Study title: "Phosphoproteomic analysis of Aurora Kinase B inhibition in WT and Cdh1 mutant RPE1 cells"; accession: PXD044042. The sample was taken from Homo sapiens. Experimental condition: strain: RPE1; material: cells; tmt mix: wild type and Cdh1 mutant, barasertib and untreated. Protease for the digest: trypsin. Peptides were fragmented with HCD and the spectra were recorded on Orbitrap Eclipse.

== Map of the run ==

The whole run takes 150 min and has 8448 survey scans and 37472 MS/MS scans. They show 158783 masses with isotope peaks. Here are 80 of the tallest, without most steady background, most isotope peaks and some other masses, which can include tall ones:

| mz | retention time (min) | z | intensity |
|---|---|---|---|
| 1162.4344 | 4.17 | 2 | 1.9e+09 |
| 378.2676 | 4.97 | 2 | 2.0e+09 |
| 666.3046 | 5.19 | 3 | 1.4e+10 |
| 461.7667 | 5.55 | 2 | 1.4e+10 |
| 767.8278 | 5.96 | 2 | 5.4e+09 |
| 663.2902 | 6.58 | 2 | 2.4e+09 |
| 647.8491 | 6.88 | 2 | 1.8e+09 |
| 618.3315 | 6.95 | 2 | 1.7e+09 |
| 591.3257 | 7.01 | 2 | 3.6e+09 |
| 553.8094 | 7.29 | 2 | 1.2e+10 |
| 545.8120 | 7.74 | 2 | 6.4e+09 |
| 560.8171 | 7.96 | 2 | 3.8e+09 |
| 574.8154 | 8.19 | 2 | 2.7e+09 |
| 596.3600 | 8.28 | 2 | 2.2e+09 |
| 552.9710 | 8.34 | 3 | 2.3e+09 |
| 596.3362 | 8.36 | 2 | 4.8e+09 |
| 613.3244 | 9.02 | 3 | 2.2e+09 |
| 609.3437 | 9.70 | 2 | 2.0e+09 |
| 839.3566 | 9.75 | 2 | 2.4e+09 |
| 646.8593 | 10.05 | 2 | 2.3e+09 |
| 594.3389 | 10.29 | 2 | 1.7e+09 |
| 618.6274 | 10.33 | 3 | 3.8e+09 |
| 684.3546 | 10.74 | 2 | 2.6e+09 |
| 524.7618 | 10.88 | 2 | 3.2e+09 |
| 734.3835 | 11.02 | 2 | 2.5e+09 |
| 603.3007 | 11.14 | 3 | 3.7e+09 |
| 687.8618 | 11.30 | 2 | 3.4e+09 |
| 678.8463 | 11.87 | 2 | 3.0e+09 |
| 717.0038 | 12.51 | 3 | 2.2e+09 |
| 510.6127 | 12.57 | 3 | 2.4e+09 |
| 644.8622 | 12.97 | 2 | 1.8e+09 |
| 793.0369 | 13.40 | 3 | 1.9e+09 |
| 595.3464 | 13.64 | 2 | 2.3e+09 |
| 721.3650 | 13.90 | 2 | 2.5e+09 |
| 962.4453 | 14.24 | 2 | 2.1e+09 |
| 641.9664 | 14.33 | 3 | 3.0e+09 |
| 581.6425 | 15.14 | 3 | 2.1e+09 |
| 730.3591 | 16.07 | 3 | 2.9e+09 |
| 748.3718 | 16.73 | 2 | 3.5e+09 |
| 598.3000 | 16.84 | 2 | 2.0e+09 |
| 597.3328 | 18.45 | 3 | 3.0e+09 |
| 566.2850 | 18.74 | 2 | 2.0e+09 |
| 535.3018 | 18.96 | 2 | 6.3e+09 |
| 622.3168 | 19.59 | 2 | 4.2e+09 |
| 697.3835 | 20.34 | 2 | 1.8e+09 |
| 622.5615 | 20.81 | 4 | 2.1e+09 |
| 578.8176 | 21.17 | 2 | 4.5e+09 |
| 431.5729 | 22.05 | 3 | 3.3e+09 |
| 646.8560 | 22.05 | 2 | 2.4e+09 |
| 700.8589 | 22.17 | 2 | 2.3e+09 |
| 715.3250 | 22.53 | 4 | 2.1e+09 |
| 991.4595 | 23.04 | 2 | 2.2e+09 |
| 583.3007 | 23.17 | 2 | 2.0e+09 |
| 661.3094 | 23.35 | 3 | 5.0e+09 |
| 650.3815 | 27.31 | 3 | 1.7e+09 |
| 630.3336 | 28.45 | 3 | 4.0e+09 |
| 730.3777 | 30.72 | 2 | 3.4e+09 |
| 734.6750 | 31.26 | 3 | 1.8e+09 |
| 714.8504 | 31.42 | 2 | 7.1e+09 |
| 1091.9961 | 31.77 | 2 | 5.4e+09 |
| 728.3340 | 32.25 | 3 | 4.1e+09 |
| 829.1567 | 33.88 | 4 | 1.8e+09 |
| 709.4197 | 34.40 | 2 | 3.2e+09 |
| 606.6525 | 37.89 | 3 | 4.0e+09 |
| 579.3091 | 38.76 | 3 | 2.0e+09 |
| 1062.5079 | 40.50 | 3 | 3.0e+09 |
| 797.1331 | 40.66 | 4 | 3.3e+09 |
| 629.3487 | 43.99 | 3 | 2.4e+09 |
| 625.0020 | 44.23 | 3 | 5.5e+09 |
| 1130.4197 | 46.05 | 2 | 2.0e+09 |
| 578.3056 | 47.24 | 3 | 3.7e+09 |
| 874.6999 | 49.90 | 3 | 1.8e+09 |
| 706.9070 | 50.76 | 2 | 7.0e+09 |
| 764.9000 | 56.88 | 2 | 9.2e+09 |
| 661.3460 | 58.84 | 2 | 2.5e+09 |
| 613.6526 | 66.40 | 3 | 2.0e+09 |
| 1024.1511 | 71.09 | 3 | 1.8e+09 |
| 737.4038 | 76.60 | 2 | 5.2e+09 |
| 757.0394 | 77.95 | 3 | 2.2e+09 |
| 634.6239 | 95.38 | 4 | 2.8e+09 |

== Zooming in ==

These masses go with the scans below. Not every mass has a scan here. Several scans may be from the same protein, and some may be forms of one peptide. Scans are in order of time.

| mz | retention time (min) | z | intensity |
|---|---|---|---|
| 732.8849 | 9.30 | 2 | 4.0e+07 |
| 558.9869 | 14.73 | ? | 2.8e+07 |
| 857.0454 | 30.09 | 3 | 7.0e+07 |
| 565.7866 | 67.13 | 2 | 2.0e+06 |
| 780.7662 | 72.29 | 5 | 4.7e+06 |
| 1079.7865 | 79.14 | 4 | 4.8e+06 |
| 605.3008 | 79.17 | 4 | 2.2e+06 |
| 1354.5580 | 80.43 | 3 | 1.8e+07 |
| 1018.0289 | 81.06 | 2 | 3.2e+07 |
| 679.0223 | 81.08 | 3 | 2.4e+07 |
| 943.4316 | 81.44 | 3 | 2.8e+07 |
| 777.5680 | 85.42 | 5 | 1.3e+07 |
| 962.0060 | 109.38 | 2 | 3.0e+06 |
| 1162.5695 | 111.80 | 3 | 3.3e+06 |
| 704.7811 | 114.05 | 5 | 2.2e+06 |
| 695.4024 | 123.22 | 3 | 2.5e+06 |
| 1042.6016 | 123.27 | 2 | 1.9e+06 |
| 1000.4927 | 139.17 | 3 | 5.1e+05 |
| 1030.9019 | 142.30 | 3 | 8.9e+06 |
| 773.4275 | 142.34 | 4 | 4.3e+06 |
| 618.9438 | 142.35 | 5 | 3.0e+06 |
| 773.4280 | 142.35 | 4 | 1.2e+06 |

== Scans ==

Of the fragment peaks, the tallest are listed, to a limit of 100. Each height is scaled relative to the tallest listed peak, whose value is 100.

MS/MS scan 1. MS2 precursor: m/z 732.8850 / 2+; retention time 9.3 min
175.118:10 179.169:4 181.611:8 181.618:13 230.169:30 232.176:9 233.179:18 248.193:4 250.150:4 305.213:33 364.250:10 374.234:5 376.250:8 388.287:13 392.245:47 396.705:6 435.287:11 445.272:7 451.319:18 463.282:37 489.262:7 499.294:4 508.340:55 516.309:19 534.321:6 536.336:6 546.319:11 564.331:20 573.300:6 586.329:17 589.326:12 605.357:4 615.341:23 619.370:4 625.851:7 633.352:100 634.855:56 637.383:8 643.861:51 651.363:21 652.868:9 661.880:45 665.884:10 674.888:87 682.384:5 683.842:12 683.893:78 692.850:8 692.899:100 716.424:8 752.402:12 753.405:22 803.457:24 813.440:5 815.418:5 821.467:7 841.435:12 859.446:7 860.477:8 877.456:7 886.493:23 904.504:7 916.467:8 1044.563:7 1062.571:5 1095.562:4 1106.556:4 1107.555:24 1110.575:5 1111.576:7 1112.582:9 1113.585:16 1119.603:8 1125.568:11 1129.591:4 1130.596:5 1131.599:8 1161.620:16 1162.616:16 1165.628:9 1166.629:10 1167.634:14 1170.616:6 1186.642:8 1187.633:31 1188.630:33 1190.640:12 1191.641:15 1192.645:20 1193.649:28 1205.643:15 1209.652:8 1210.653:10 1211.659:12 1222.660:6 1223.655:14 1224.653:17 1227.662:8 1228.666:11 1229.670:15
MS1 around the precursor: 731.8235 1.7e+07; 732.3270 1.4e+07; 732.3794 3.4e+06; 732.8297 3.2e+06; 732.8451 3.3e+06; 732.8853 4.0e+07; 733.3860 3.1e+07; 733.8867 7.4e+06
Suggested sequence: [TMTpro]-SATS[Phospho]PEGK[TMTpro]
Conf.: confident
Assignments: 305.213 [intact tag], 364.250 [a(1)], 392.245 [b(1)], 435.287 [a(2)], 445.272 [b(2)-H2O], 451.319 [y(1)], 463.282 [b(2)], 508.340 [y(2)], 536.336 [a(3)], 546.319 [b(3)-H2O], 564.331 [b(3)], 619.370 [y(3)-H2O], 633.352 [b(4)-H3PO4], 637.383 [y(3)], 683.893 [precursor-H3PO4++], 716.424 [y(4)-H2O], 803.457 [y(5)-H3PO4], 859.446 [b(6)-H3PO4], 904.504 [y(6)-H3PO4], 916.467 [b(7)-H3PO4]

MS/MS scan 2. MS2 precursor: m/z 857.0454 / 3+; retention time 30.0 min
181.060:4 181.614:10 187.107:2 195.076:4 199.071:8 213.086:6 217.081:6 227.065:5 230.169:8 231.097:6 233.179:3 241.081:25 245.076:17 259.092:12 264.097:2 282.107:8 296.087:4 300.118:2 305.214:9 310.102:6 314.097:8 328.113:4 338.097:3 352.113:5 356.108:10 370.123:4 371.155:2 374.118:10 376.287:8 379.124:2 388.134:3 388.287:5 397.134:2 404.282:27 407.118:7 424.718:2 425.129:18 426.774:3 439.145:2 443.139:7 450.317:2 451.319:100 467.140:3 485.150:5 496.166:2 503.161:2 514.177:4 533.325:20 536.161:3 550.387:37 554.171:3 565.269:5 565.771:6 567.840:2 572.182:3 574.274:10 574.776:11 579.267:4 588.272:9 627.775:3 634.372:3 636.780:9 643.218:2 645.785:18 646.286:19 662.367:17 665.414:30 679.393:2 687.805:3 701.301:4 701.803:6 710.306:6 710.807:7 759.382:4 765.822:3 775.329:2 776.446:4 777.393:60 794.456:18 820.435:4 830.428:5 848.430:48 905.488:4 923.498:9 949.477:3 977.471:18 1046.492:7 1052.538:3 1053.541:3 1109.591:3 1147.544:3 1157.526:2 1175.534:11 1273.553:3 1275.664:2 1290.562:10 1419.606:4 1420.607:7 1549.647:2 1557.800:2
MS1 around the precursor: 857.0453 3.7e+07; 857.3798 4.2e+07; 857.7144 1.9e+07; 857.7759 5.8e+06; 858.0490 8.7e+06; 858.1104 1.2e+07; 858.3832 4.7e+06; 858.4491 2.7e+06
Suggested sequence: [Acetyl]-S[Phospho]QEK[TMTpro]NEMFES[Phospho]EWSK[TMTpro]
Conf.: leaning
Alternatives: [Acetyl]-S[Phospho]QEK[TMTpro]NEMFESEWS[Phospho]K[TMTpro] - doubtful
The fragments leave the site open.
Assignments under the best match: 305.214 [intact tag], 451.319 [y(1)], 701.803 [b(8)-H2O++], 710.807 [b(8)++], 775.329 [b(9)++], 1420.607 [b(8)], 1549.647 [b(9)]

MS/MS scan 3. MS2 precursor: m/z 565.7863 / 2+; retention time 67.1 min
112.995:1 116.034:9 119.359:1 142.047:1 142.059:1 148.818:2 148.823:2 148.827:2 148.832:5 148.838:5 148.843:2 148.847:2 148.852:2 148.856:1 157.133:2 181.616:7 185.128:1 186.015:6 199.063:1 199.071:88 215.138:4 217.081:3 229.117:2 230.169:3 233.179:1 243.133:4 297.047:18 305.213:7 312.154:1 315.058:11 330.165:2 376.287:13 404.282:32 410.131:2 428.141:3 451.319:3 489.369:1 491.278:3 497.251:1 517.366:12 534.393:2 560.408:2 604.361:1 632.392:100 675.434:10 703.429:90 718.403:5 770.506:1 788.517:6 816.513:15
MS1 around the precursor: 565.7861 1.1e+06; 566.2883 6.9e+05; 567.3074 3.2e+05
Suggested sequence: [TMTpro]-VLDALES[Phospho]
Conf.: confident
Assignments: 157.133 [int AL-CO], 185.128 [int AL], 186.015 [y(1)], 215.138 [int LE-CO], 217.081 [y(2)-H3PO4], 229.117 [int LD], 243.133 [int LE], 297.047 [y(2)-H2O], 305.213 [intact tag], 315.058 [y(2)], 330.165 [y(3)-H3PO4], 376.287 [a(1)], 404.282 [b(1)], 410.131 [y(3)-H2O], 428.141 [y(3)], 489.369 [a(2)], 517.366 [b(2)], 632.392 [b(3)], 675.434 [a(4)], 703.429 [b(4)], 788.517 [a(5)], 816.513 [b(5)]

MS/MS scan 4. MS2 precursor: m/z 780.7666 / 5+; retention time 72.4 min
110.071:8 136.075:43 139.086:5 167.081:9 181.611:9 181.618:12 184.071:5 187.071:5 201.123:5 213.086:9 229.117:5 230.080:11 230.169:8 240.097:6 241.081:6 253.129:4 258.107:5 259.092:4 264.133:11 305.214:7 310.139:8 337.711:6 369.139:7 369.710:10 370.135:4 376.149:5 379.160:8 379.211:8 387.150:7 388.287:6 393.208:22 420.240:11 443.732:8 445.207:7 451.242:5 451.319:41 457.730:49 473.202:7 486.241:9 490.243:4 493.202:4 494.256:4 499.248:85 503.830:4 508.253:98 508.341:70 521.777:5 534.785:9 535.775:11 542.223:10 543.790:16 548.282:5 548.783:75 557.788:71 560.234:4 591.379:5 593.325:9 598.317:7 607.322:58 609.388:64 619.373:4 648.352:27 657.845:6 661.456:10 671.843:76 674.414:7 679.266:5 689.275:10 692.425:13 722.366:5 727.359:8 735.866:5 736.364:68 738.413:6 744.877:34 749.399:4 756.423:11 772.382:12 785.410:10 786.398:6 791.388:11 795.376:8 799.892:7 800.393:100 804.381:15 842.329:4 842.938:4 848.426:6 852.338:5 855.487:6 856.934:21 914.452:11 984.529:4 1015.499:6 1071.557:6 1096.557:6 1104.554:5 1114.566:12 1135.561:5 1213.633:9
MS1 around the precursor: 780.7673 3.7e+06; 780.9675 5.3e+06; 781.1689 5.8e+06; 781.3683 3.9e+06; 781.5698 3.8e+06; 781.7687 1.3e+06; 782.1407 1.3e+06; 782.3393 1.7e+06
Suggested sequence: [TMTpro]-DIDHETVVEEQIIGENS[Phospho]PPDYSEYM[Oxidation]TGK[TMTpro]
Conf.: fairly confident
Assignments: 110.071 [imm(H)], 136.075 [imm(Y)], 187.071 [int GE], 201.123 [int TV], 213.086 [int PD], 229.117 [int ID], 240.097 [int EQ-H2O], 241.081 [int EE-H2O], 258.107 [int EQ], 259.092 [int EE], 305.214 [intact tag], 310.139 [int PPD], 369.139 [int EEQ-H2O], 369.710 [y(4)-H2O++], 376.149 [int PDY], 387.150 [int EEQ], 393.208 [b(4)++], 420.240 [b(1)], 451.242 [y(5)-H2O++], 451.319 [y(1)], 457.730 [b(5)++], 473.202 [int PPDY], 499.248 [b(6)-H2O++], 508.253 [b(6)++], 508.341 [y(2)], 548.783 [b(7)-H2O++], 557.788 [b(7)++], 560.234 [int PPDYS], 591.379 [y(3)-H2O], 598.317 [b(8)-H2O++], 607.322 [b(8)++], 609.388 [y(3)], 648.352 [b(3)], 671.843 [b(9)++], 689.275 [int PPDYSE], 692.425 [y(4)-CH4SO], 727.359 [b(10)-H2O++], 736.364 [b(10)++], 738.413 [y(4)-H2O], 756.423 [y(4)], 772.382 [y(11)-CH4SO++], 785.410 [b(4)], 791.388 [b(11)-H2O++], 795.376 [y(11)-H2O++], 800.393 [b(11)++], 804.381 [y(11)++], 848.426 [b(12)-NH3++], 855.487 [y(5)-CH4SO], 856.934 [b(12)++], 914.452 [b(5)], 984.529 [y(6)-CH4SO], 1015.499 [b(6)], 1071.557 [y(7)-CH4SO], 1096.557 [b(7)-H2O], 1114.566 [b(7)], 1135.561 [y(7)], 1213.633 [b(8)]

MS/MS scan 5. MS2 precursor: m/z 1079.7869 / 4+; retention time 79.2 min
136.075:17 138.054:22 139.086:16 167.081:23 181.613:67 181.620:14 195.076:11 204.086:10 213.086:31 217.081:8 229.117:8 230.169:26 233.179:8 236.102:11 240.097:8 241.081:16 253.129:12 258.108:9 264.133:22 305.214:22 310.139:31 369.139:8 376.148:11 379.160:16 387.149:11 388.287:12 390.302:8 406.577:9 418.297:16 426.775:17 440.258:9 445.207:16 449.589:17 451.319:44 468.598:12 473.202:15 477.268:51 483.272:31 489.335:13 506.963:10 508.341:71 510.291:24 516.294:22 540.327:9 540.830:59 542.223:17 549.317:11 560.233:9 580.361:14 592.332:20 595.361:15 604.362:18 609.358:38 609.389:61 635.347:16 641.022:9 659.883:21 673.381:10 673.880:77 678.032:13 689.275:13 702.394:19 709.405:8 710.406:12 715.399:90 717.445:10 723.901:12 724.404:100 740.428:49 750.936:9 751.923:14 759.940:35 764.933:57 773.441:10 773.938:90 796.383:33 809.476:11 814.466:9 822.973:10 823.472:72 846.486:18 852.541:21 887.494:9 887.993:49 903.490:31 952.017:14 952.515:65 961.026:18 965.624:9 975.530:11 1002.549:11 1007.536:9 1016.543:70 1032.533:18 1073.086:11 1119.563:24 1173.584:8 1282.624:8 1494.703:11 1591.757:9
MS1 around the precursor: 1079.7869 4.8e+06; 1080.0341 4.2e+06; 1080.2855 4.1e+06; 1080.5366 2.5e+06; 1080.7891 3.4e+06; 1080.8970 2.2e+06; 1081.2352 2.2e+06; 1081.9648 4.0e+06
Relative to scan 4, the neutral mass is about 416.32 Da heavier. The peaks in common include scan 4's y(1), y(2) and y(3).
Suggested sequence: [TMTpro]-K[TMTpro]DIDHETVVEEQIIGENS[Phospho]PPDYSEYMTGK[TMTpro]
Conf.: confident
Assignments: 136.075 [imm(Y)], 213.086 [int PD], 217.081 [int SE], 229.117 [int DI], 240.097 [int EQ-H2O], 258.108 [int EQ], 305.214 [intact tag], 310.139 [int PPD], 369.139 [int EEQ-H2O], 376.148 [int PDY], 387.149 [int EEQ], 406.577 [b(5)+++], 426.775 [b(2)++], 449.589 [b(6)+++], 451.319 [y(1)], 473.202 [int PPDY], 483.272 [b(7)+++], 508.341 [y(2)], 516.294 [b(8)+++], 540.830 [b(4)++], 549.317 [b(9)+++], 560.233 [int PPDYS], 592.332 [b(10)+++], 609.358 [b(5)++], 609.389 [y(3)], 635.347 [b(11)+++], 673.880 [b(6)++], 678.032 [b(12)+++], 689.275 [int PPDYSE], 715.399 [b(7)-H2O++], 724.404 [b(7)++], 740.428 [y(4)], 764.933 [b(8)-H2O++], 773.938 [b(8)++], 796.383 [y(11)++], 814.466 [b(9)-H2O++], 823.472 [b(9)++], 852.541 [b(2)], 887.993 [b(10)++], 903.490 [y(5)], 952.515 [b(11)++], 965.624 [b(3)], 1007.536 [b(12)-H2O++], 1016.543 [b(12)++], 1032.533 [y(6)], 1073.086 [b(13)++], 1119.563 [y(7)], 1282.624 [y(8)], 1494.703 [y(10)], 1591.757 [y(11)]

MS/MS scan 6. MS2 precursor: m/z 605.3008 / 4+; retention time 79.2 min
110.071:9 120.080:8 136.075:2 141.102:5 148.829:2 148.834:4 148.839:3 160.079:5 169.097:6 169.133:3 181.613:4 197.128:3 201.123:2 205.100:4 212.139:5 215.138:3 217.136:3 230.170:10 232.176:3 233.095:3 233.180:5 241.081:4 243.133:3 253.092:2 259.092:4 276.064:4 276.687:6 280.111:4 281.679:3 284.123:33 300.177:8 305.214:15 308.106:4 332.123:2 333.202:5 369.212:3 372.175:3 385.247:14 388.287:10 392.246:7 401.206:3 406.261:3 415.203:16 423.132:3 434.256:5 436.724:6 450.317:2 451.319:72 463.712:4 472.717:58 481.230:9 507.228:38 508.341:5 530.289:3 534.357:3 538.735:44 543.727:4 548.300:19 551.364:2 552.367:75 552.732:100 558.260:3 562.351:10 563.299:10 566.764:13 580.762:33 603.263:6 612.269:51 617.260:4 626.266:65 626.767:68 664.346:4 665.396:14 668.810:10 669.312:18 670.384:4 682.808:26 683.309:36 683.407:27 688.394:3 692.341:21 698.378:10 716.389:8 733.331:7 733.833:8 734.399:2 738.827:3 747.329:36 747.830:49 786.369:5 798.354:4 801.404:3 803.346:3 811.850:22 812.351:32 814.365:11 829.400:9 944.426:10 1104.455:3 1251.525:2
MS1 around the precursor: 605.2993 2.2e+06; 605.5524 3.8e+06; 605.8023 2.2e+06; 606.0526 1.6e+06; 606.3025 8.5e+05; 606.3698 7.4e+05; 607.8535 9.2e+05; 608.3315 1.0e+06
Suggested sequence: [TMTpro]-EEEHDC[Carbamidomethyl]FLEEIMTK[TMTpro]
Conf.: confident
Assignments: 110.071 [imm(H)], 120.080 [imm(F)], 205.100 [int MT-CO], 215.138 [int LE-CO], 233.095 [int MT], 241.081 [int EE-H2O], 243.133 [int LE], 253.092 [int HD], 259.092 [int EE], 276.064 [int DC[Carbamidomethyl]], 276.687 [y(2)++], 280.111 [int C[Carbamidomethyl]F-CO], 305.214 [intact tag], 308.106 [int C[Carbamidomethyl]F], 333.202 [y(3)-H2O++], 372.175 [int LEE], 406.261 [a(1)], 415.203 [b(4)++], 423.132 [int DC[Carbamidomethyl]F], 434.256 [b(1)], 451.319 [y(1)], 463.712 [b(5)-H2O++], 472.717 [b(5)++], 534.357 [y(2)-H2O], 543.727 [b(6)-H2O++], 552.367 [y(2)], 552.732 [b(6)++], 563.299 [b(2)], 617.260 [b(7)-H2O++], 626.266 [b(7)++], 626.767 [b(7)++ M+1], 664.346 [a(3)], 665.396 [y(3)-H2O], 682.808 [b(8)++], 683.309 [b(8)++ M+1], 683.407 [y(3)], 692.341 [b(3)], 747.329 [b(9)++], 747.830 [b(9)++ M+1], 801.404 [a(4)], 811.850 [b(10)++], 812.351 [b(10)++ M+1], 829.400 [b(4)], 944.426 [b(5)], 1104.455 [b(6)], 1251.525 [b(7)]

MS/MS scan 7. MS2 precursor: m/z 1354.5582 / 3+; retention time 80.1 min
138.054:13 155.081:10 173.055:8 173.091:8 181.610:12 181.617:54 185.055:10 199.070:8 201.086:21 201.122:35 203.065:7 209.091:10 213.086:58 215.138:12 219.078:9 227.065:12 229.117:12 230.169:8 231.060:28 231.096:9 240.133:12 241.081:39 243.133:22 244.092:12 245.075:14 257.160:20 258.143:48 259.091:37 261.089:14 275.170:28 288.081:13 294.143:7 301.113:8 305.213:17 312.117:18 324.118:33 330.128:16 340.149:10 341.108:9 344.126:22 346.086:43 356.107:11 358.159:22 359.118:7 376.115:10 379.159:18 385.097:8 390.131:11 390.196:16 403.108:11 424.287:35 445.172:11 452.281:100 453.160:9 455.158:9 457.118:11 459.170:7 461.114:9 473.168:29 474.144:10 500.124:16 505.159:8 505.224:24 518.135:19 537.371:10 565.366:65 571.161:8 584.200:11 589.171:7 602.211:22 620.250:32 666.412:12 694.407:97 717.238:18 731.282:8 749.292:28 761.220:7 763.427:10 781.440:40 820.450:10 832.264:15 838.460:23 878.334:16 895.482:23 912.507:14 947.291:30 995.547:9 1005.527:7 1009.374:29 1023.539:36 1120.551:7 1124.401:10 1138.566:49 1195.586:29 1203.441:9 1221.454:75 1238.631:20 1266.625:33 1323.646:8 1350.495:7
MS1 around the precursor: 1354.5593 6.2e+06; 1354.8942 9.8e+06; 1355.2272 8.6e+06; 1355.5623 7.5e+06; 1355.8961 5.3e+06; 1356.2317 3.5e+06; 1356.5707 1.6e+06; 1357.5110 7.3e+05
Suggested sequence: unknown

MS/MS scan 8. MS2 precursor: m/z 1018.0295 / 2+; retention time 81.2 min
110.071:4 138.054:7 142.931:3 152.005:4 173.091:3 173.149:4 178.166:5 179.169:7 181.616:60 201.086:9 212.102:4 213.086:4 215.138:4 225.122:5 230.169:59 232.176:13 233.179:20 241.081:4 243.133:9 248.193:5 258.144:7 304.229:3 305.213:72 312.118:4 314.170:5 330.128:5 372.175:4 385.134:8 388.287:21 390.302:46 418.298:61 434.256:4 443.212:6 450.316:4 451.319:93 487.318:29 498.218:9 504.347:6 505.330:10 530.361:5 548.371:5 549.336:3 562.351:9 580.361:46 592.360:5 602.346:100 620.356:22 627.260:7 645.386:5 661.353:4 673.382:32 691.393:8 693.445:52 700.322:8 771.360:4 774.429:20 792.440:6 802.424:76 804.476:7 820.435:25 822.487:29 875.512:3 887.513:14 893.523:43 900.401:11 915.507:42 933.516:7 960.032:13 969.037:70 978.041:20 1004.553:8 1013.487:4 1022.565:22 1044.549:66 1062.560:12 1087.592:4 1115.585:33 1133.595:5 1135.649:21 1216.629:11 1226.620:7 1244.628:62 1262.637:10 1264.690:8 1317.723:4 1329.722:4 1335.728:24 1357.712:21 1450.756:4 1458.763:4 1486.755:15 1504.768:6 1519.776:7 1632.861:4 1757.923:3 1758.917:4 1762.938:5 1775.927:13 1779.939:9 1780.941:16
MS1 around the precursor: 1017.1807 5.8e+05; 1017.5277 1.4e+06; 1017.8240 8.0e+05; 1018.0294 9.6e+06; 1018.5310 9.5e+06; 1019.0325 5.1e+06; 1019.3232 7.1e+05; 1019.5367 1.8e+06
Suggested sequence: [TMTpro]-IS[Phospho]DAELEAELEK[TMTpro]
Conf.: confident
Assignments: 173.091 [int AE-CO], 201.086 [int AE], 215.138 [int EL-CO], 225.122 [int EL-H2O], 243.133 [int EL], 305.213 [intact tag], 312.118 [int EAE-H2O], 314.170 [int AEL], 330.128 [int EAE], 372.175 [int ELE], 390.302 [a(1)], 418.298 [b(1)], 443.212 [int AELE], 451.319 [y(1)], 487.318 [b(2)-H3PO4], 562.351 [y(2)-H2O], 580.361 [y(2)], 602.346 [b(3)-H3PO4], 673.382 [b(4)-H3PO4], 693.445 [y(3)], 700.322 [b(3)], 771.360 [b(4)], 802.424 [b(5)-H3PO4], 804.476 [y(4)-H2O], 822.487 [y(4)], 875.512 [y(5)-H2O], 893.523 [y(5)], 900.401 [b(5)], 915.507 [b(6)-H3PO4], 969.037 [precursor-H3PO4++], 1004.553 [y(6)-H2O], 1013.487 [b(6)], 1022.565 [y(6)], 1044.549 [b(7)-H3PO4], 1115.585 [b(8)-H3PO4], 1135.649 [y(7)], 1244.628 [b(9)-H3PO4], 1264.690 [y(8)], 1317.723 [y(9)-H2O], 1335.728 [y(9)], 1357.712 [b(10)-H3PO4], 1450.756 [y(10)], 1486.755 [b(11)-H3PO4], 1519.776 [y(11)-H3PO4]

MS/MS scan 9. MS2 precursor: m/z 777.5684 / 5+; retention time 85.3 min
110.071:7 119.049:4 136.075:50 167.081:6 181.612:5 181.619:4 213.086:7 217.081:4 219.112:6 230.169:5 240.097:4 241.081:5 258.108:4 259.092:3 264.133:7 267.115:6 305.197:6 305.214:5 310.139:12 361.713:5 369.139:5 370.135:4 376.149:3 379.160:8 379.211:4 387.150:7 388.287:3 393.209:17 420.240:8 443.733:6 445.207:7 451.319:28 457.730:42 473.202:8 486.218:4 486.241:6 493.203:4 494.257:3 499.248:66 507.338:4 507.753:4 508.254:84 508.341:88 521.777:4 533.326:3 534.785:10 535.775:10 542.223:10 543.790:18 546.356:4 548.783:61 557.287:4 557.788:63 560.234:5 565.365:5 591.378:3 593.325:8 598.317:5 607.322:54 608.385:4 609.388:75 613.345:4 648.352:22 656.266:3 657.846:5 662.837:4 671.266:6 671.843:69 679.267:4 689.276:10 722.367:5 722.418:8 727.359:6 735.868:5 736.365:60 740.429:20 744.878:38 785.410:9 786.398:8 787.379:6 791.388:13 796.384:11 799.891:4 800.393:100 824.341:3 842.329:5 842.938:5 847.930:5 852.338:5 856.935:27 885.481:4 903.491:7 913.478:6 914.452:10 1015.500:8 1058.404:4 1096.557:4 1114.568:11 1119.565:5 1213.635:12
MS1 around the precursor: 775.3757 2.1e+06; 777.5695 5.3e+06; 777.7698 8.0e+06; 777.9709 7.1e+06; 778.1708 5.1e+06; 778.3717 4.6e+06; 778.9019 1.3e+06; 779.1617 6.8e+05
Compared with scan 4, the neutral mass is about 15.99 Da lighter. The peaks in common include scan 4's b(8)++, b(9)++, b(10)++, b(11)++, b(12)++, y(1), y(2) and y(3). Moved by the same mass, divided by the ion's charge: that scan's y(4) to 740.429, y(7) to 1119.565, y(11)++ to 796.384.
Suggested sequence: [TMTpro]-DIDHETVVEEQIIGENS[Phospho]PPDYSEYMTGK[TMTpro]
Conf.: tentative
Alternatives: [TMTpro]-DIDHETVVEEQIIGENSPPDY[Phospho]SEYMTGK[TMTpro] - tentative
The fragments leave the site open.
Assignments under the best match: 110.071 [imm(H)], 136.075 [imm(Y)], 213.086 [int PD], 217.081 [int SE], 240.097 [int EQ-H2O], 241.081 [int EE-H2O], 258.108 [int EQ], 259.092 [int EE], 305.197 [y(3)++], 305.214 [intact tag], 310.139 [int PPD], 361.713 [y(4)-H2O++], 369.139 [int EEQ-H2O], 376.149 [int PDY], 387.150 [int EEQ], 393.209 [b(4)++], 420.240 [b(1)], 443.733 [y(5)-NH3++], 451.319 [y(1)], 457.730 [b(5)++], 473.202 [int PPDY], 486.218 [int VEEQ], 499.248 [b(6)-H2O++], 508.254 [b(6)++], 508.341 [y(2)], 533.326 [b(2)], 548.783 [b(7)-H2O++], 557.788 [b(7)++], 560.234 [int PPDYS], 591.378 [y(3)-H2O], 598.317 [b(8)-H2O++], 607.322 [b(8)++], 609.388 [y(3)], 648.352 [b(3)], 662.837 [b(9)-H2O++], 671.843 [b(9)++], 689.276 [int PPDYSE], 722.418 [y(4)-H2O], 727.359 [b(10)-H2O++], 736.365 [b(10)++], 740.429 [y(4)], 785.410 [b(4)], 787.379 [y(11)-H2O++], 791.388 [b(11)-H2O++], 796.384 [y(11)++], 800.393 [b(11)++], 847.930 [b(12)-H2O++], 856.935 [b(12)++], 885.481 [y(5)-H2O], 903.491 [y(5)], 913.478 [b(13)++], 914.452 [b(5)], 1015.500 [b(6)], 1096.557 [b(7)-H2O], 1114.568 [b(7)], 1119.565 [y(7)], 1213.635 [b(8)]

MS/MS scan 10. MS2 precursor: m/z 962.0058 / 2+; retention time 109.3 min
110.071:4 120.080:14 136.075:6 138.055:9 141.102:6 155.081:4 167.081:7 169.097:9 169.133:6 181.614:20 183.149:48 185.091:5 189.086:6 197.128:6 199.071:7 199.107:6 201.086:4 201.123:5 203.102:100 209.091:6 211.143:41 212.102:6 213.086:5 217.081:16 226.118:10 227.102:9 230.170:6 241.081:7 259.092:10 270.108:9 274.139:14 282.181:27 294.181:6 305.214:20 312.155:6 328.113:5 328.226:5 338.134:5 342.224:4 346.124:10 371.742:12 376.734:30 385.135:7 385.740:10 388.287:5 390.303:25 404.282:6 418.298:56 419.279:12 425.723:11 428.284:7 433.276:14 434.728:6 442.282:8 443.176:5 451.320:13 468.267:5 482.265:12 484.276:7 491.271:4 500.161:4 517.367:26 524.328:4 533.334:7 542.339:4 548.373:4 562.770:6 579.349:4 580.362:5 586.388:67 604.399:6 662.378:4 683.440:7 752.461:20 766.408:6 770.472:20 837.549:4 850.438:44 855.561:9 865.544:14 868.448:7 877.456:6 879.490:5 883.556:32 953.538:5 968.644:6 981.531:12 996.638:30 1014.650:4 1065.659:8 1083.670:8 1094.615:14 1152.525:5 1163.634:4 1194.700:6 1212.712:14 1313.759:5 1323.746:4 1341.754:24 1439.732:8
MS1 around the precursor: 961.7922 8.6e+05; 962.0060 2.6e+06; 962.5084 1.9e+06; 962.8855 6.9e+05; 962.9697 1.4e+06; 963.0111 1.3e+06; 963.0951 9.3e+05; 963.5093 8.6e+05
Suggested sequence: unknown

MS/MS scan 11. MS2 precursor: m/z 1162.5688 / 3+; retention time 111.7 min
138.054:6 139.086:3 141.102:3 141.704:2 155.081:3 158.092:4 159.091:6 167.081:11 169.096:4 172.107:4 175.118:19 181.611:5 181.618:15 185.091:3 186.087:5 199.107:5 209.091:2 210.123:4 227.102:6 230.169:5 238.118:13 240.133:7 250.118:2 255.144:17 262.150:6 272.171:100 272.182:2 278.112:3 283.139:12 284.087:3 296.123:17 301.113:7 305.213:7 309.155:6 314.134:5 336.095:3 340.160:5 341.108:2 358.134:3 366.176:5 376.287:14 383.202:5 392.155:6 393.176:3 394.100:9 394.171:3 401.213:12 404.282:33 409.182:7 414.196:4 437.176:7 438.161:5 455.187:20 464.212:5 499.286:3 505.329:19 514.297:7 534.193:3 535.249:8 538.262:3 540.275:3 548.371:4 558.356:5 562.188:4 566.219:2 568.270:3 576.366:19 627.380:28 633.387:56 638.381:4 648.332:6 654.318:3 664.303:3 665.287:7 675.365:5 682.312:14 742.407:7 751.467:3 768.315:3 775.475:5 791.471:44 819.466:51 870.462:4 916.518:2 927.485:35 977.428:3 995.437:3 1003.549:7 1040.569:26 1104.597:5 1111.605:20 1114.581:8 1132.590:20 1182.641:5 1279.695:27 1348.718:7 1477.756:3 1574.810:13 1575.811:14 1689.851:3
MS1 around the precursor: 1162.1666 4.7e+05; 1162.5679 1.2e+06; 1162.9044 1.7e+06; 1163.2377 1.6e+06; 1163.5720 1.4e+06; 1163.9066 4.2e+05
Suggested sequence: [TMTpro]-VTAGWPSEPGQGDLNPES[Phospho]PAALGQDLLEPR
Conf.: confident
Assignments: 141.102 [int PA-CO], 155.081 [int PG], 158.092 [y(1)-NH3], 159.091 [imm(W)], 167.081 [int PS-H2O], 169.096 [int PA], 175.118 [y(1)], 185.091 [int PS], 186.087 [int GQ], 199.107 [int EP-CO], 209.091 [int EP-H2O], 227.102 [int EP], 240.133 [int PAA], 255.144 [y(2)-NH3], 272.171 [y(2)], 283.139 [int PGQ], 296.123 [int PSE-H2O], 301.113 [int QGD], 305.213 [intact tag], 314.134 [int PSE], 336.095 [int S[Phospho]PA], 340.160 [int PGQG], 358.134 [int GQGD], 376.287 [a(1)], 383.202 [y(3)-H2O], 394.100 [int PES[Phospho]], 401.213 [y(3)], 404.282 [b(1)], 414.196 [int QGDL], 455.187 [int PGQGD], 505.329 [b(2)], 514.297 [y(4)], 548.371 [a(3)], 558.356 [b(3)-H2O], 562.188 [int PES[Phospho]PA], 568.270 [int PGQGDL], 576.366 [b(3)], 627.380 [y(5)], 633.387 [b(4)], 742.407 [y(6)], 791.471 [a(5)], 819.466 [b(5)], 870.462 [y(7)], 916.518 [b(6)], 927.485 [y(8)], 1003.549 [b(7)], 1040.569 [y(9)], 1104.597 [a(8)], 1111.605 [y(10)], 1114.581 [b(8)-H2O], 1132.590 [b(8)], 1182.641 [y(11)], 1279.695 [y(12)], 1348.718 [y(13)-H3PO4], 1477.756 [y(14)-H3PO4], 1574.810 [y(15)-H3PO4], 1575.811 [y(15)-H3PO4 M+1]

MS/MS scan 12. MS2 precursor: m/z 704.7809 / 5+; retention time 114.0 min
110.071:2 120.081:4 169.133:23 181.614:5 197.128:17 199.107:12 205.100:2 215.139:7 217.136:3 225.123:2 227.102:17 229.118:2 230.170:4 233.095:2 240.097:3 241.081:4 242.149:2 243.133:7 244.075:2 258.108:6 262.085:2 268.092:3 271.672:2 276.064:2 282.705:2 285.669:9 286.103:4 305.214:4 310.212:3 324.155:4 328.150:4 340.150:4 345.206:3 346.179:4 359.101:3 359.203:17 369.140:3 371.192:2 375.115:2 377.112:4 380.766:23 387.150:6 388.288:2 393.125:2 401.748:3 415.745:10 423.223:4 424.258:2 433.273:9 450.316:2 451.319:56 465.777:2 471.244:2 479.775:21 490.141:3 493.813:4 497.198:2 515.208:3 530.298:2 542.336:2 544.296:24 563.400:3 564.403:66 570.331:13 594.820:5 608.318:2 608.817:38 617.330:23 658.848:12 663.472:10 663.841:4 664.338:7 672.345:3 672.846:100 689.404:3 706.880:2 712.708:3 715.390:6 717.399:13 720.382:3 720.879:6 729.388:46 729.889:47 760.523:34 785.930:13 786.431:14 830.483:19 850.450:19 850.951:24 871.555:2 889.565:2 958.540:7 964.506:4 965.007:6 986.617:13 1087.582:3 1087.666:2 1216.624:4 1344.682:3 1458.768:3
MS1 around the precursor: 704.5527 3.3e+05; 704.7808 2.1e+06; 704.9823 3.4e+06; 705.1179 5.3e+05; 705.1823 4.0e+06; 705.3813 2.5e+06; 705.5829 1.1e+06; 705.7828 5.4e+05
Suggested sequence: [TMTpro]-QHFIQEEQILEIDC[Carbamidomethyl]TMLTPEPVLK[TMTpro]
Conf.: confident
Assignments: 110.071 [imm(H)], 120.081 [imm(F)], 169.133 [int PV-CO], 197.128 [int PV], 199.107 [int TP], 205.100 [int TM-CO], 215.139 [int LT], 225.123 [int LE-H2O], 227.102 [int PE], 229.118 [int ID], 233.095 [int TM], 240.097 [int QE-H2O], 242.149 [int IQ], 243.133 [int LE], 244.075 [int C[Carbamidomethyl]T-H2O], 258.108 [int QE], 262.085 [int C[Carbamidomethyl]T], 276.064 [int DC[Carbamidomethyl]], 282.705 [y(2)++], 285.669 [b(2)++], 305.214 [intact tag], 310.212 [int PVL], 324.155 [int PEP], 328.150 [int TPE], 346.179 [int TML], 359.101 [int DC[Carbamidomethyl]T-H2O], 359.203 [b(3)++], 369.140 [int QEE-H2O], 371.192 [int IQE], 375.115 [int C[Carbamidomethyl]TM-H2O], 377.112 [int DC[Carbamidomethyl]T], 380.766 [y(4)++], 387.150 [int QEE], 393.125 [int C[Carbamidomethyl]TM], 415.745 [b(4)++], 423.223 [int PEPV], 433.273 [b(1)], 451.319 [y(1)], 471.244 [int LEID], 479.775 [b(5)++], 493.813 [y(6)++], 515.208 [int QEEQ], 542.336 [a(2)], 544.296 [b(6)++], 564.403 [y(2)], 570.331 [b(2)], 608.817 [b(7)++], 663.472 [y(3)], 663.841 [b(8)-H2O++], 664.338 [b(8)-NH3++], 672.846 [b(8)++], 689.404 [a(3)], 717.399 [b(3)], 720.382 [b(9)-H2O++], 720.879 [b(9)-NH3++], 729.388 [b(9)++], 729.889 [b(9)++ M+1], 760.523 [y(4)], 785.930 [b(10)++], 786.431 [b(10)++ M+1], 830.483 [b(4)], 850.450 [b(11)++], 850.951 [b(11)++ M+1], 871.555 [y(5)-H2O], 889.565 [y(5)], 958.540 [b(5)], 964.506 [b(13)++], 965.007 [b(13)++ M+1], 986.617 [y(6)], 1087.582 [b(6)], 1087.666 [y(7)], 1216.624 [b(7)], 1344.682 [b(8)]

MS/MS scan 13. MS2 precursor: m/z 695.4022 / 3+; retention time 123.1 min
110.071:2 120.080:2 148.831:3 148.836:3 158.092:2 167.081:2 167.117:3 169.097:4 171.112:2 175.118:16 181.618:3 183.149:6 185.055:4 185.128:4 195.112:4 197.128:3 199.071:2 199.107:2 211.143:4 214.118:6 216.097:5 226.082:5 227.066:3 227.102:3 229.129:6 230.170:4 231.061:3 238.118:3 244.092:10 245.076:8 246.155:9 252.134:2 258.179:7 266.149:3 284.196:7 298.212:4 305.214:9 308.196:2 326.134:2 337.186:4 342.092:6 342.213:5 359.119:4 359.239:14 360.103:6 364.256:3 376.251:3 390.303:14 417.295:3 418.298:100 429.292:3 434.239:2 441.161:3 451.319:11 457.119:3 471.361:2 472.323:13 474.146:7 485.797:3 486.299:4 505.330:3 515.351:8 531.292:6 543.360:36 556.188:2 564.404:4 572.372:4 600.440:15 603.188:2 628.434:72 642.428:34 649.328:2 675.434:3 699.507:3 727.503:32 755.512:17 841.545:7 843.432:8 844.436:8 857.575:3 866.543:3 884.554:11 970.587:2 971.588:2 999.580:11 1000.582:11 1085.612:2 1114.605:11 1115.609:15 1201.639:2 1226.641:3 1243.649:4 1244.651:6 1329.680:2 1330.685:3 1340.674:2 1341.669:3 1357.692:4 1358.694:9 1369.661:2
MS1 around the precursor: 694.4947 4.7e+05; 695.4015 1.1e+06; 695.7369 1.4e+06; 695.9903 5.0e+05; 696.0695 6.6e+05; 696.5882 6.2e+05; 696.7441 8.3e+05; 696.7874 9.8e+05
Suggested sequence: [TMTpro]-LPIVNEDDELVAIIAR
Conf.: confident
Assignments: 158.092 [y(1)-NH3], 171.112 [int VA], 175.118 [y(1)], 183.149 [int PI-CO], 185.128 [int AI], 211.143 [int PI], 214.118 [int VN], 216.097 [int NE-CO], 226.082 [int NE-H2O], 227.066 [int ED-H2O], 229.129 [y(2)-NH3], 231.061 [int DD], 244.092 [int NE], 245.076 [int ED], 246.155 [y(2)], 284.196 [int LVA], 298.212 [int AII], 305.214 [intact tag], 342.092 [int EDD-H2O], 342.213 [y(3)-NH3], 359.119 [int NED], 359.239 [y(3)], 360.103 [int EDD], 390.303 [a(1)], 418.298 [b(1)], 472.323 [y(4)], 474.146 [int NEDD], 515.351 [b(2)], 543.360 [y(5)], 600.440 [a(3)], 628.434 [b(3)], 642.428 [y(6)], 699.507 [a(4)], 727.503 [b(4)], 755.512 [y(7)], 841.545 [b(5)], 866.543 [y(8)-H2O], 884.554 [y(8)], 970.587 [b(6)], 971.588 [b(6) M+1], 999.580 [y(9)], 1000.582 [y(9) M+1], 1085.612 [b(7)], 1114.605 [y(10)], 1115.609 [y(10) M+1], 1243.649 [y(11)], 1244.651 [y(11) M+1], 1329.680 [b(9)], 1330.685 [b(9) M+1], 1340.674 [y(12)-NH3], 1341.669 [y(12)-NH3 M+1], 1357.692 [y(12)]

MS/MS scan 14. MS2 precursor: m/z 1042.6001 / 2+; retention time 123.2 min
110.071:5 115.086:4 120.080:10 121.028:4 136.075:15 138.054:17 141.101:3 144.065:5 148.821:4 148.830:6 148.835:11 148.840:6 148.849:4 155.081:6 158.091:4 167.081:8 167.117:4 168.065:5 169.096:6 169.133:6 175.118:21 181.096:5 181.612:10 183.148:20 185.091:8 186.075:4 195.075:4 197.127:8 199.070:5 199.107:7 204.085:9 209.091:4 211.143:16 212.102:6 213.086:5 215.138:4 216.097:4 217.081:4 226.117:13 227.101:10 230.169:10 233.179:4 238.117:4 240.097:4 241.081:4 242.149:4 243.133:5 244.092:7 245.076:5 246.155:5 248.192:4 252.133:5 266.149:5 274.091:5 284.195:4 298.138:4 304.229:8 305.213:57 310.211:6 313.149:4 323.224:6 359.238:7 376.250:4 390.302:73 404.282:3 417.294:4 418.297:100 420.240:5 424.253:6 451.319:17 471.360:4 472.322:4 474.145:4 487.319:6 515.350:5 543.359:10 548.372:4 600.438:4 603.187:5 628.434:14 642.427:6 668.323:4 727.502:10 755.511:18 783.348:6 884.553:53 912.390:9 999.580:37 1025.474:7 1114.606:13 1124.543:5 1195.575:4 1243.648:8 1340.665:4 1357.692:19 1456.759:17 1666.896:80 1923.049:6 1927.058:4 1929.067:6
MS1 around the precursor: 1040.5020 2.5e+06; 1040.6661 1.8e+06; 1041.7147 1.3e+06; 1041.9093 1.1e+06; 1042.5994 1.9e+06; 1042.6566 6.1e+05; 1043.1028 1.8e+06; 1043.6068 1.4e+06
Same neutral mass as scan 13, at another charge and at about the same time. Shared peaks include that scan's y(5), y(6), y(7), y(8), y(9), y(10), y(11) and y(12).
Suggested sequence: [TMTpro]-LPIVNEDDELVAIIAR
Conf.: confident
Assignments: 158.091 [y(1)-NH3], 175.118 [y(1)], 183.148 [int PI-CO], 211.143 [int PI], 215.138 [int EL-CO], 216.097 [int NE-CO], 217.081 [int ED-CO], 243.133 [int EL], 244.092 [int NE], 245.076 [int ED], 246.155 [y(2)], 284.195 [int LVA], 305.213 [intact tag], 310.211 [int PIV], 359.238 [y(3)], 390.302 [a(1)], 418.297 [b(1)], 424.253 [int PIVN], 472.322 [y(4)], 474.145 [int NEDD], 515.350 [b(2)], 543.359 [y(5)], 600.438 [a(3)], 628.434 [b(3)], 642.427 [y(6)], 668.323 [int PIVNED], 727.502 [b(4)], 755.511 [y(7)], 884.553 [y(8)], 999.580 [y(9)], 1114.606 [y(10)], 1243.648 [y(11)], 1340.665 [y(12)-NH3], 1357.692 [y(12)], 1456.759 [y(13)], 1666.896 [y(15)]

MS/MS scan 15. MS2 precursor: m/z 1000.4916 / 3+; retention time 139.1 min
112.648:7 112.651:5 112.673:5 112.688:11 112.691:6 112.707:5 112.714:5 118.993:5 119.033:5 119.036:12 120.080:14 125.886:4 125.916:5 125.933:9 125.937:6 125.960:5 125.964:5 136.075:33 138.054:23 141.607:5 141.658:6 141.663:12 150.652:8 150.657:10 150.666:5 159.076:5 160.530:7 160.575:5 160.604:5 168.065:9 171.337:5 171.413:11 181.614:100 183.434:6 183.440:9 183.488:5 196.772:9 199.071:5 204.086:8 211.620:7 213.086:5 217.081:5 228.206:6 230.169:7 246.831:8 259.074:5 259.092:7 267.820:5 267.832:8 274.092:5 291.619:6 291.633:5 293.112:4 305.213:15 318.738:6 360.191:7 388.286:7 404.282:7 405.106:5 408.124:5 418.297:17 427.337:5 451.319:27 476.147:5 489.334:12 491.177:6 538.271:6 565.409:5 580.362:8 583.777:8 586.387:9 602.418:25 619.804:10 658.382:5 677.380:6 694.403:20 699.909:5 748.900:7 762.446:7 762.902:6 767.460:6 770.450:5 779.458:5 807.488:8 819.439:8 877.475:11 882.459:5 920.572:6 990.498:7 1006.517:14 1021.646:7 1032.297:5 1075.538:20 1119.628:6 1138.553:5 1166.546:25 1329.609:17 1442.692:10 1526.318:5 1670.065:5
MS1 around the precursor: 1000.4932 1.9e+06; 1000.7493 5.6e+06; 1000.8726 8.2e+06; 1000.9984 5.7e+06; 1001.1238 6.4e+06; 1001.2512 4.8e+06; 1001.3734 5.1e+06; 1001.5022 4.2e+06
Suggested sequence: [TMTpro]-LAIC[Carbamidomethyl]DEC[Carbamidomethyl]YITEMEM[Oxidation]LLNEK[TMTpro]
Conf.: tentative
Alternatives: [TMTpro]-LAIC[Carbamidomethyl]DEC[Carbamidomethyl]YITEM[Oxidation]EMLLNEK[TMTpro] - tentative
The fragments leave the site open.
Assignments under the best match: 136.075 [imm(Y)], 305.213 [intact tag], 405.106 [int C[Carbamidomethyl]DE], 408.124 [int MEM[Oxidation]], 418.297 [b(1)], 451.319 [y(1)], 489.334 [b(2)], 491.177 [int TEME], 580.362 [y(2)], 602.418 [b(3)], 677.380 [y(3)-NH3], 694.403 [y(3)], 762.446 [b(4)], 807.488 [y(4)], 877.475 [b(5)], 920.572 [y(5)], 1006.517 [b(6)], 1138.553 [a(7)], 1166.546 [b(7)], 1329.609 [b(8)], 1442.692 [b(9)]

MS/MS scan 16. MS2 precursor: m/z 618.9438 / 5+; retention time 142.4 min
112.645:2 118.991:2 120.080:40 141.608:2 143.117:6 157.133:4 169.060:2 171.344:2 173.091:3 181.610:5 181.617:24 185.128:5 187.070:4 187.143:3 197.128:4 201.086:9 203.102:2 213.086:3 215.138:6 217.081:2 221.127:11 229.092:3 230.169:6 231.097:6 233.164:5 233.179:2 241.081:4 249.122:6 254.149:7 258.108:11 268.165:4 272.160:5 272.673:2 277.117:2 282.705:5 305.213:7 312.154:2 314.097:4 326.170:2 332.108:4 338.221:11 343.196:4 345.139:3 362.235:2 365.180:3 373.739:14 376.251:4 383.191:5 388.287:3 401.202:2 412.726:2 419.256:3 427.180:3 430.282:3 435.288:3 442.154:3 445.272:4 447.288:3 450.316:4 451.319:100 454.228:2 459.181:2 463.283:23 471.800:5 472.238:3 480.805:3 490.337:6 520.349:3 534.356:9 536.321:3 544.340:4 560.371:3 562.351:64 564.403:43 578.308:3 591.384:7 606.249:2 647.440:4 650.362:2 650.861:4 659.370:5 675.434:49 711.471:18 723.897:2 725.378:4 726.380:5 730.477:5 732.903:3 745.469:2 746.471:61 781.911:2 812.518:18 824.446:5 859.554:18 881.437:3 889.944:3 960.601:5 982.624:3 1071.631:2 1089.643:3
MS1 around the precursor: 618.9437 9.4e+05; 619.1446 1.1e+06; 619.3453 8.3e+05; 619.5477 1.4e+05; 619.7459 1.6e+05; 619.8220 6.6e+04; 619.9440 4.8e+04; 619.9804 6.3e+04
Suggested sequence: [TMTpro]-GTVLALTENNFDDTIAEGITFIK[TMTpro]
Conf.: confident
Assignments: 120.080 [imm(F)], 157.133 [int LA-CO], 169.060 [int EG-H2O], 173.091 [int AE-CO], 185.128 [int LA], 187.070 [int EG], 187.143 [int LT-CO], 197.128 [int LT-H2O], 201.086 [int AE], 203.102 [int TE-CO], 213.086 [int TE-H2O], 215.138 [int LT], 217.081 [int DT], 221.127 [int TF-CO], 229.092 [int NN], 231.097 [int TE], 249.122 [int TF], 254.149 [int GIT-H2O], 258.108 [int AEG], 272.160 [int GIT], 282.705 [y(2)++], 305.213 [intact tag], 314.097 [int DDT-H2O], 332.108 [int DDT], 345.139 [int TEN], 362.235 [b(1)], 401.202 [int DTIA], 435.288 [a(2)], 445.272 [b(2)-H2O], 451.319 [y(1)], 459.181 [int TENN], 463.283 [b(2)], 534.356 [a(3)], 544.340 [b(3)-H2O], 562.351 [b(3)], 564.403 [y(2)], 647.440 [a(4)], 675.434 [b(4)], 711.471 [y(3)], 746.471 [b(5)], 812.518 [y(4)], 859.554 [b(6)], 960.601 [b(7)], 982.624 [y(6)], 1071.631 [b(8)-H2O], 1089.643 [b(8)]

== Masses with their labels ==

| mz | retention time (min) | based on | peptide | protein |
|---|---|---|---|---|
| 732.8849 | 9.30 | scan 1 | [TMTpro]-SATS[Phospho]PEGK[TMTpro] | EEF2 |
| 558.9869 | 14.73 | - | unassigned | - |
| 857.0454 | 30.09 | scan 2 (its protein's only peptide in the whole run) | [Acetyl]-S[Phospho]QEK[TMTpro]NEMFES[Phospho]EWSK[TMTpro] (site uncertain) | CCDC30 (rests on one peptide) |
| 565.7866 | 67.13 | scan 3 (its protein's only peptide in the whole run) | [TMTpro]-VLDALES[Phospho] | TBC1D23 (rests on one peptide) |
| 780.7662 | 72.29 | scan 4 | [TMTpro]-DIDHETVVEEQIIGENS[Phospho]PPDYSEYM[Oxidation]TGK[TMTpro] | YY1 |
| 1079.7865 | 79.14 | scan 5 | [TMTpro]-K[TMTpro]DIDHETVVEEQIIGENS[Phospho]PPDYSEYMTGK[TMTpro] | YY1 |
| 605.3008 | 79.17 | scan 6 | [TMTpro]-EEEHDC[Carbamidomethyl]FLEEIMTK[TMTpro] | IMPDH2 |
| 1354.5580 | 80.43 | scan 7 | unassigned | - |
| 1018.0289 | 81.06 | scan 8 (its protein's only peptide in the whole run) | [TMTpro]-IS[Phospho]DAELEAELEK[TMTpro] | CHMP7 (rests on one peptide) |
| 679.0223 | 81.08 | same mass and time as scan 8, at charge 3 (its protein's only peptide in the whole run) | [TMTpro]-IS[Phospho]DAELEAELEK[TMTpro] | CHMP7 (rests on one peptide) |
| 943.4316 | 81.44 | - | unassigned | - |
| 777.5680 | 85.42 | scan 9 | [TMTpro]-DIDHETVVEEQIIGENS[Phospho]PPDYSEYMTGK[TMTpro] (site uncertain) | YY1 |
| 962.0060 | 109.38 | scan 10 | unassigned | - |
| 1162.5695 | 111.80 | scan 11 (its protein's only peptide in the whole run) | [TMTpro]-VTAGWPSEPGQGDLNPES[Phospho]PAALGQDLLEPR | RREB1 (rests on one peptide) |
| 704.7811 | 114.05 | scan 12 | [TMTpro]-QHFIQEEQILEIDC[Carbamidomethyl]TMLTPEPVLK[TMTpro] | GARS1 |
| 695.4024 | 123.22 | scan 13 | [TMTpro]-LPIVNEDDELVAIIAR | IMPDH2 |
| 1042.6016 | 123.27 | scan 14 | [TMTpro]-LPIVNEDDELVAIIAR | IMPDH2 |
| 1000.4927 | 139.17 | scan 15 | [TMTpro]-LAIC[Carbamidomethyl]DEC[Carbamidomethyl]YITEMEM[Oxidation]LLNEK[TMTpro] (site uncertain) | GARS1 |
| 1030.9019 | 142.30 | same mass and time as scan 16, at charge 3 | [TMTpro]-GTVLALTENNFDDTIAEGITFIK[TMTpro] | TXNDC5 |
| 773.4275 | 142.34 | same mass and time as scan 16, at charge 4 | [TMTpro]-GTVLALTENNFDDTIAEGITFIK[TMTpro] | TXNDC5 |
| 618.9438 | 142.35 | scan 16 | [TMTpro]-GTVLALTENNFDDTIAEGITFIK[TMTpro] | TXNDC5 |
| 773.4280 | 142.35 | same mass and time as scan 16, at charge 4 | [TMTpro]-GTVLALTENNFDDTIAEGITFIK[TMTpro] | TXNDC5 |

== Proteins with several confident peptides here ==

- Scans 4, 5 and 9: 2 peptides of Transcriptional repressor protein YY1 (YY1, P25490). These scans cover residues 230-258 of its 414 residues.
- Scans 6, 13 and 14: 2 peptides of Inosine-5'-monophosphate dehydrogenase 2 (IMPDH2, P12268). These scans cover residues 168-181 and 209-224 of its 514 residues.
- Scans 12 and 15: 2 peptides of Glycine--tRNA ligase (GARS1, P41250). These scans cover residues 167-190 and 519-537 of its 739 residues.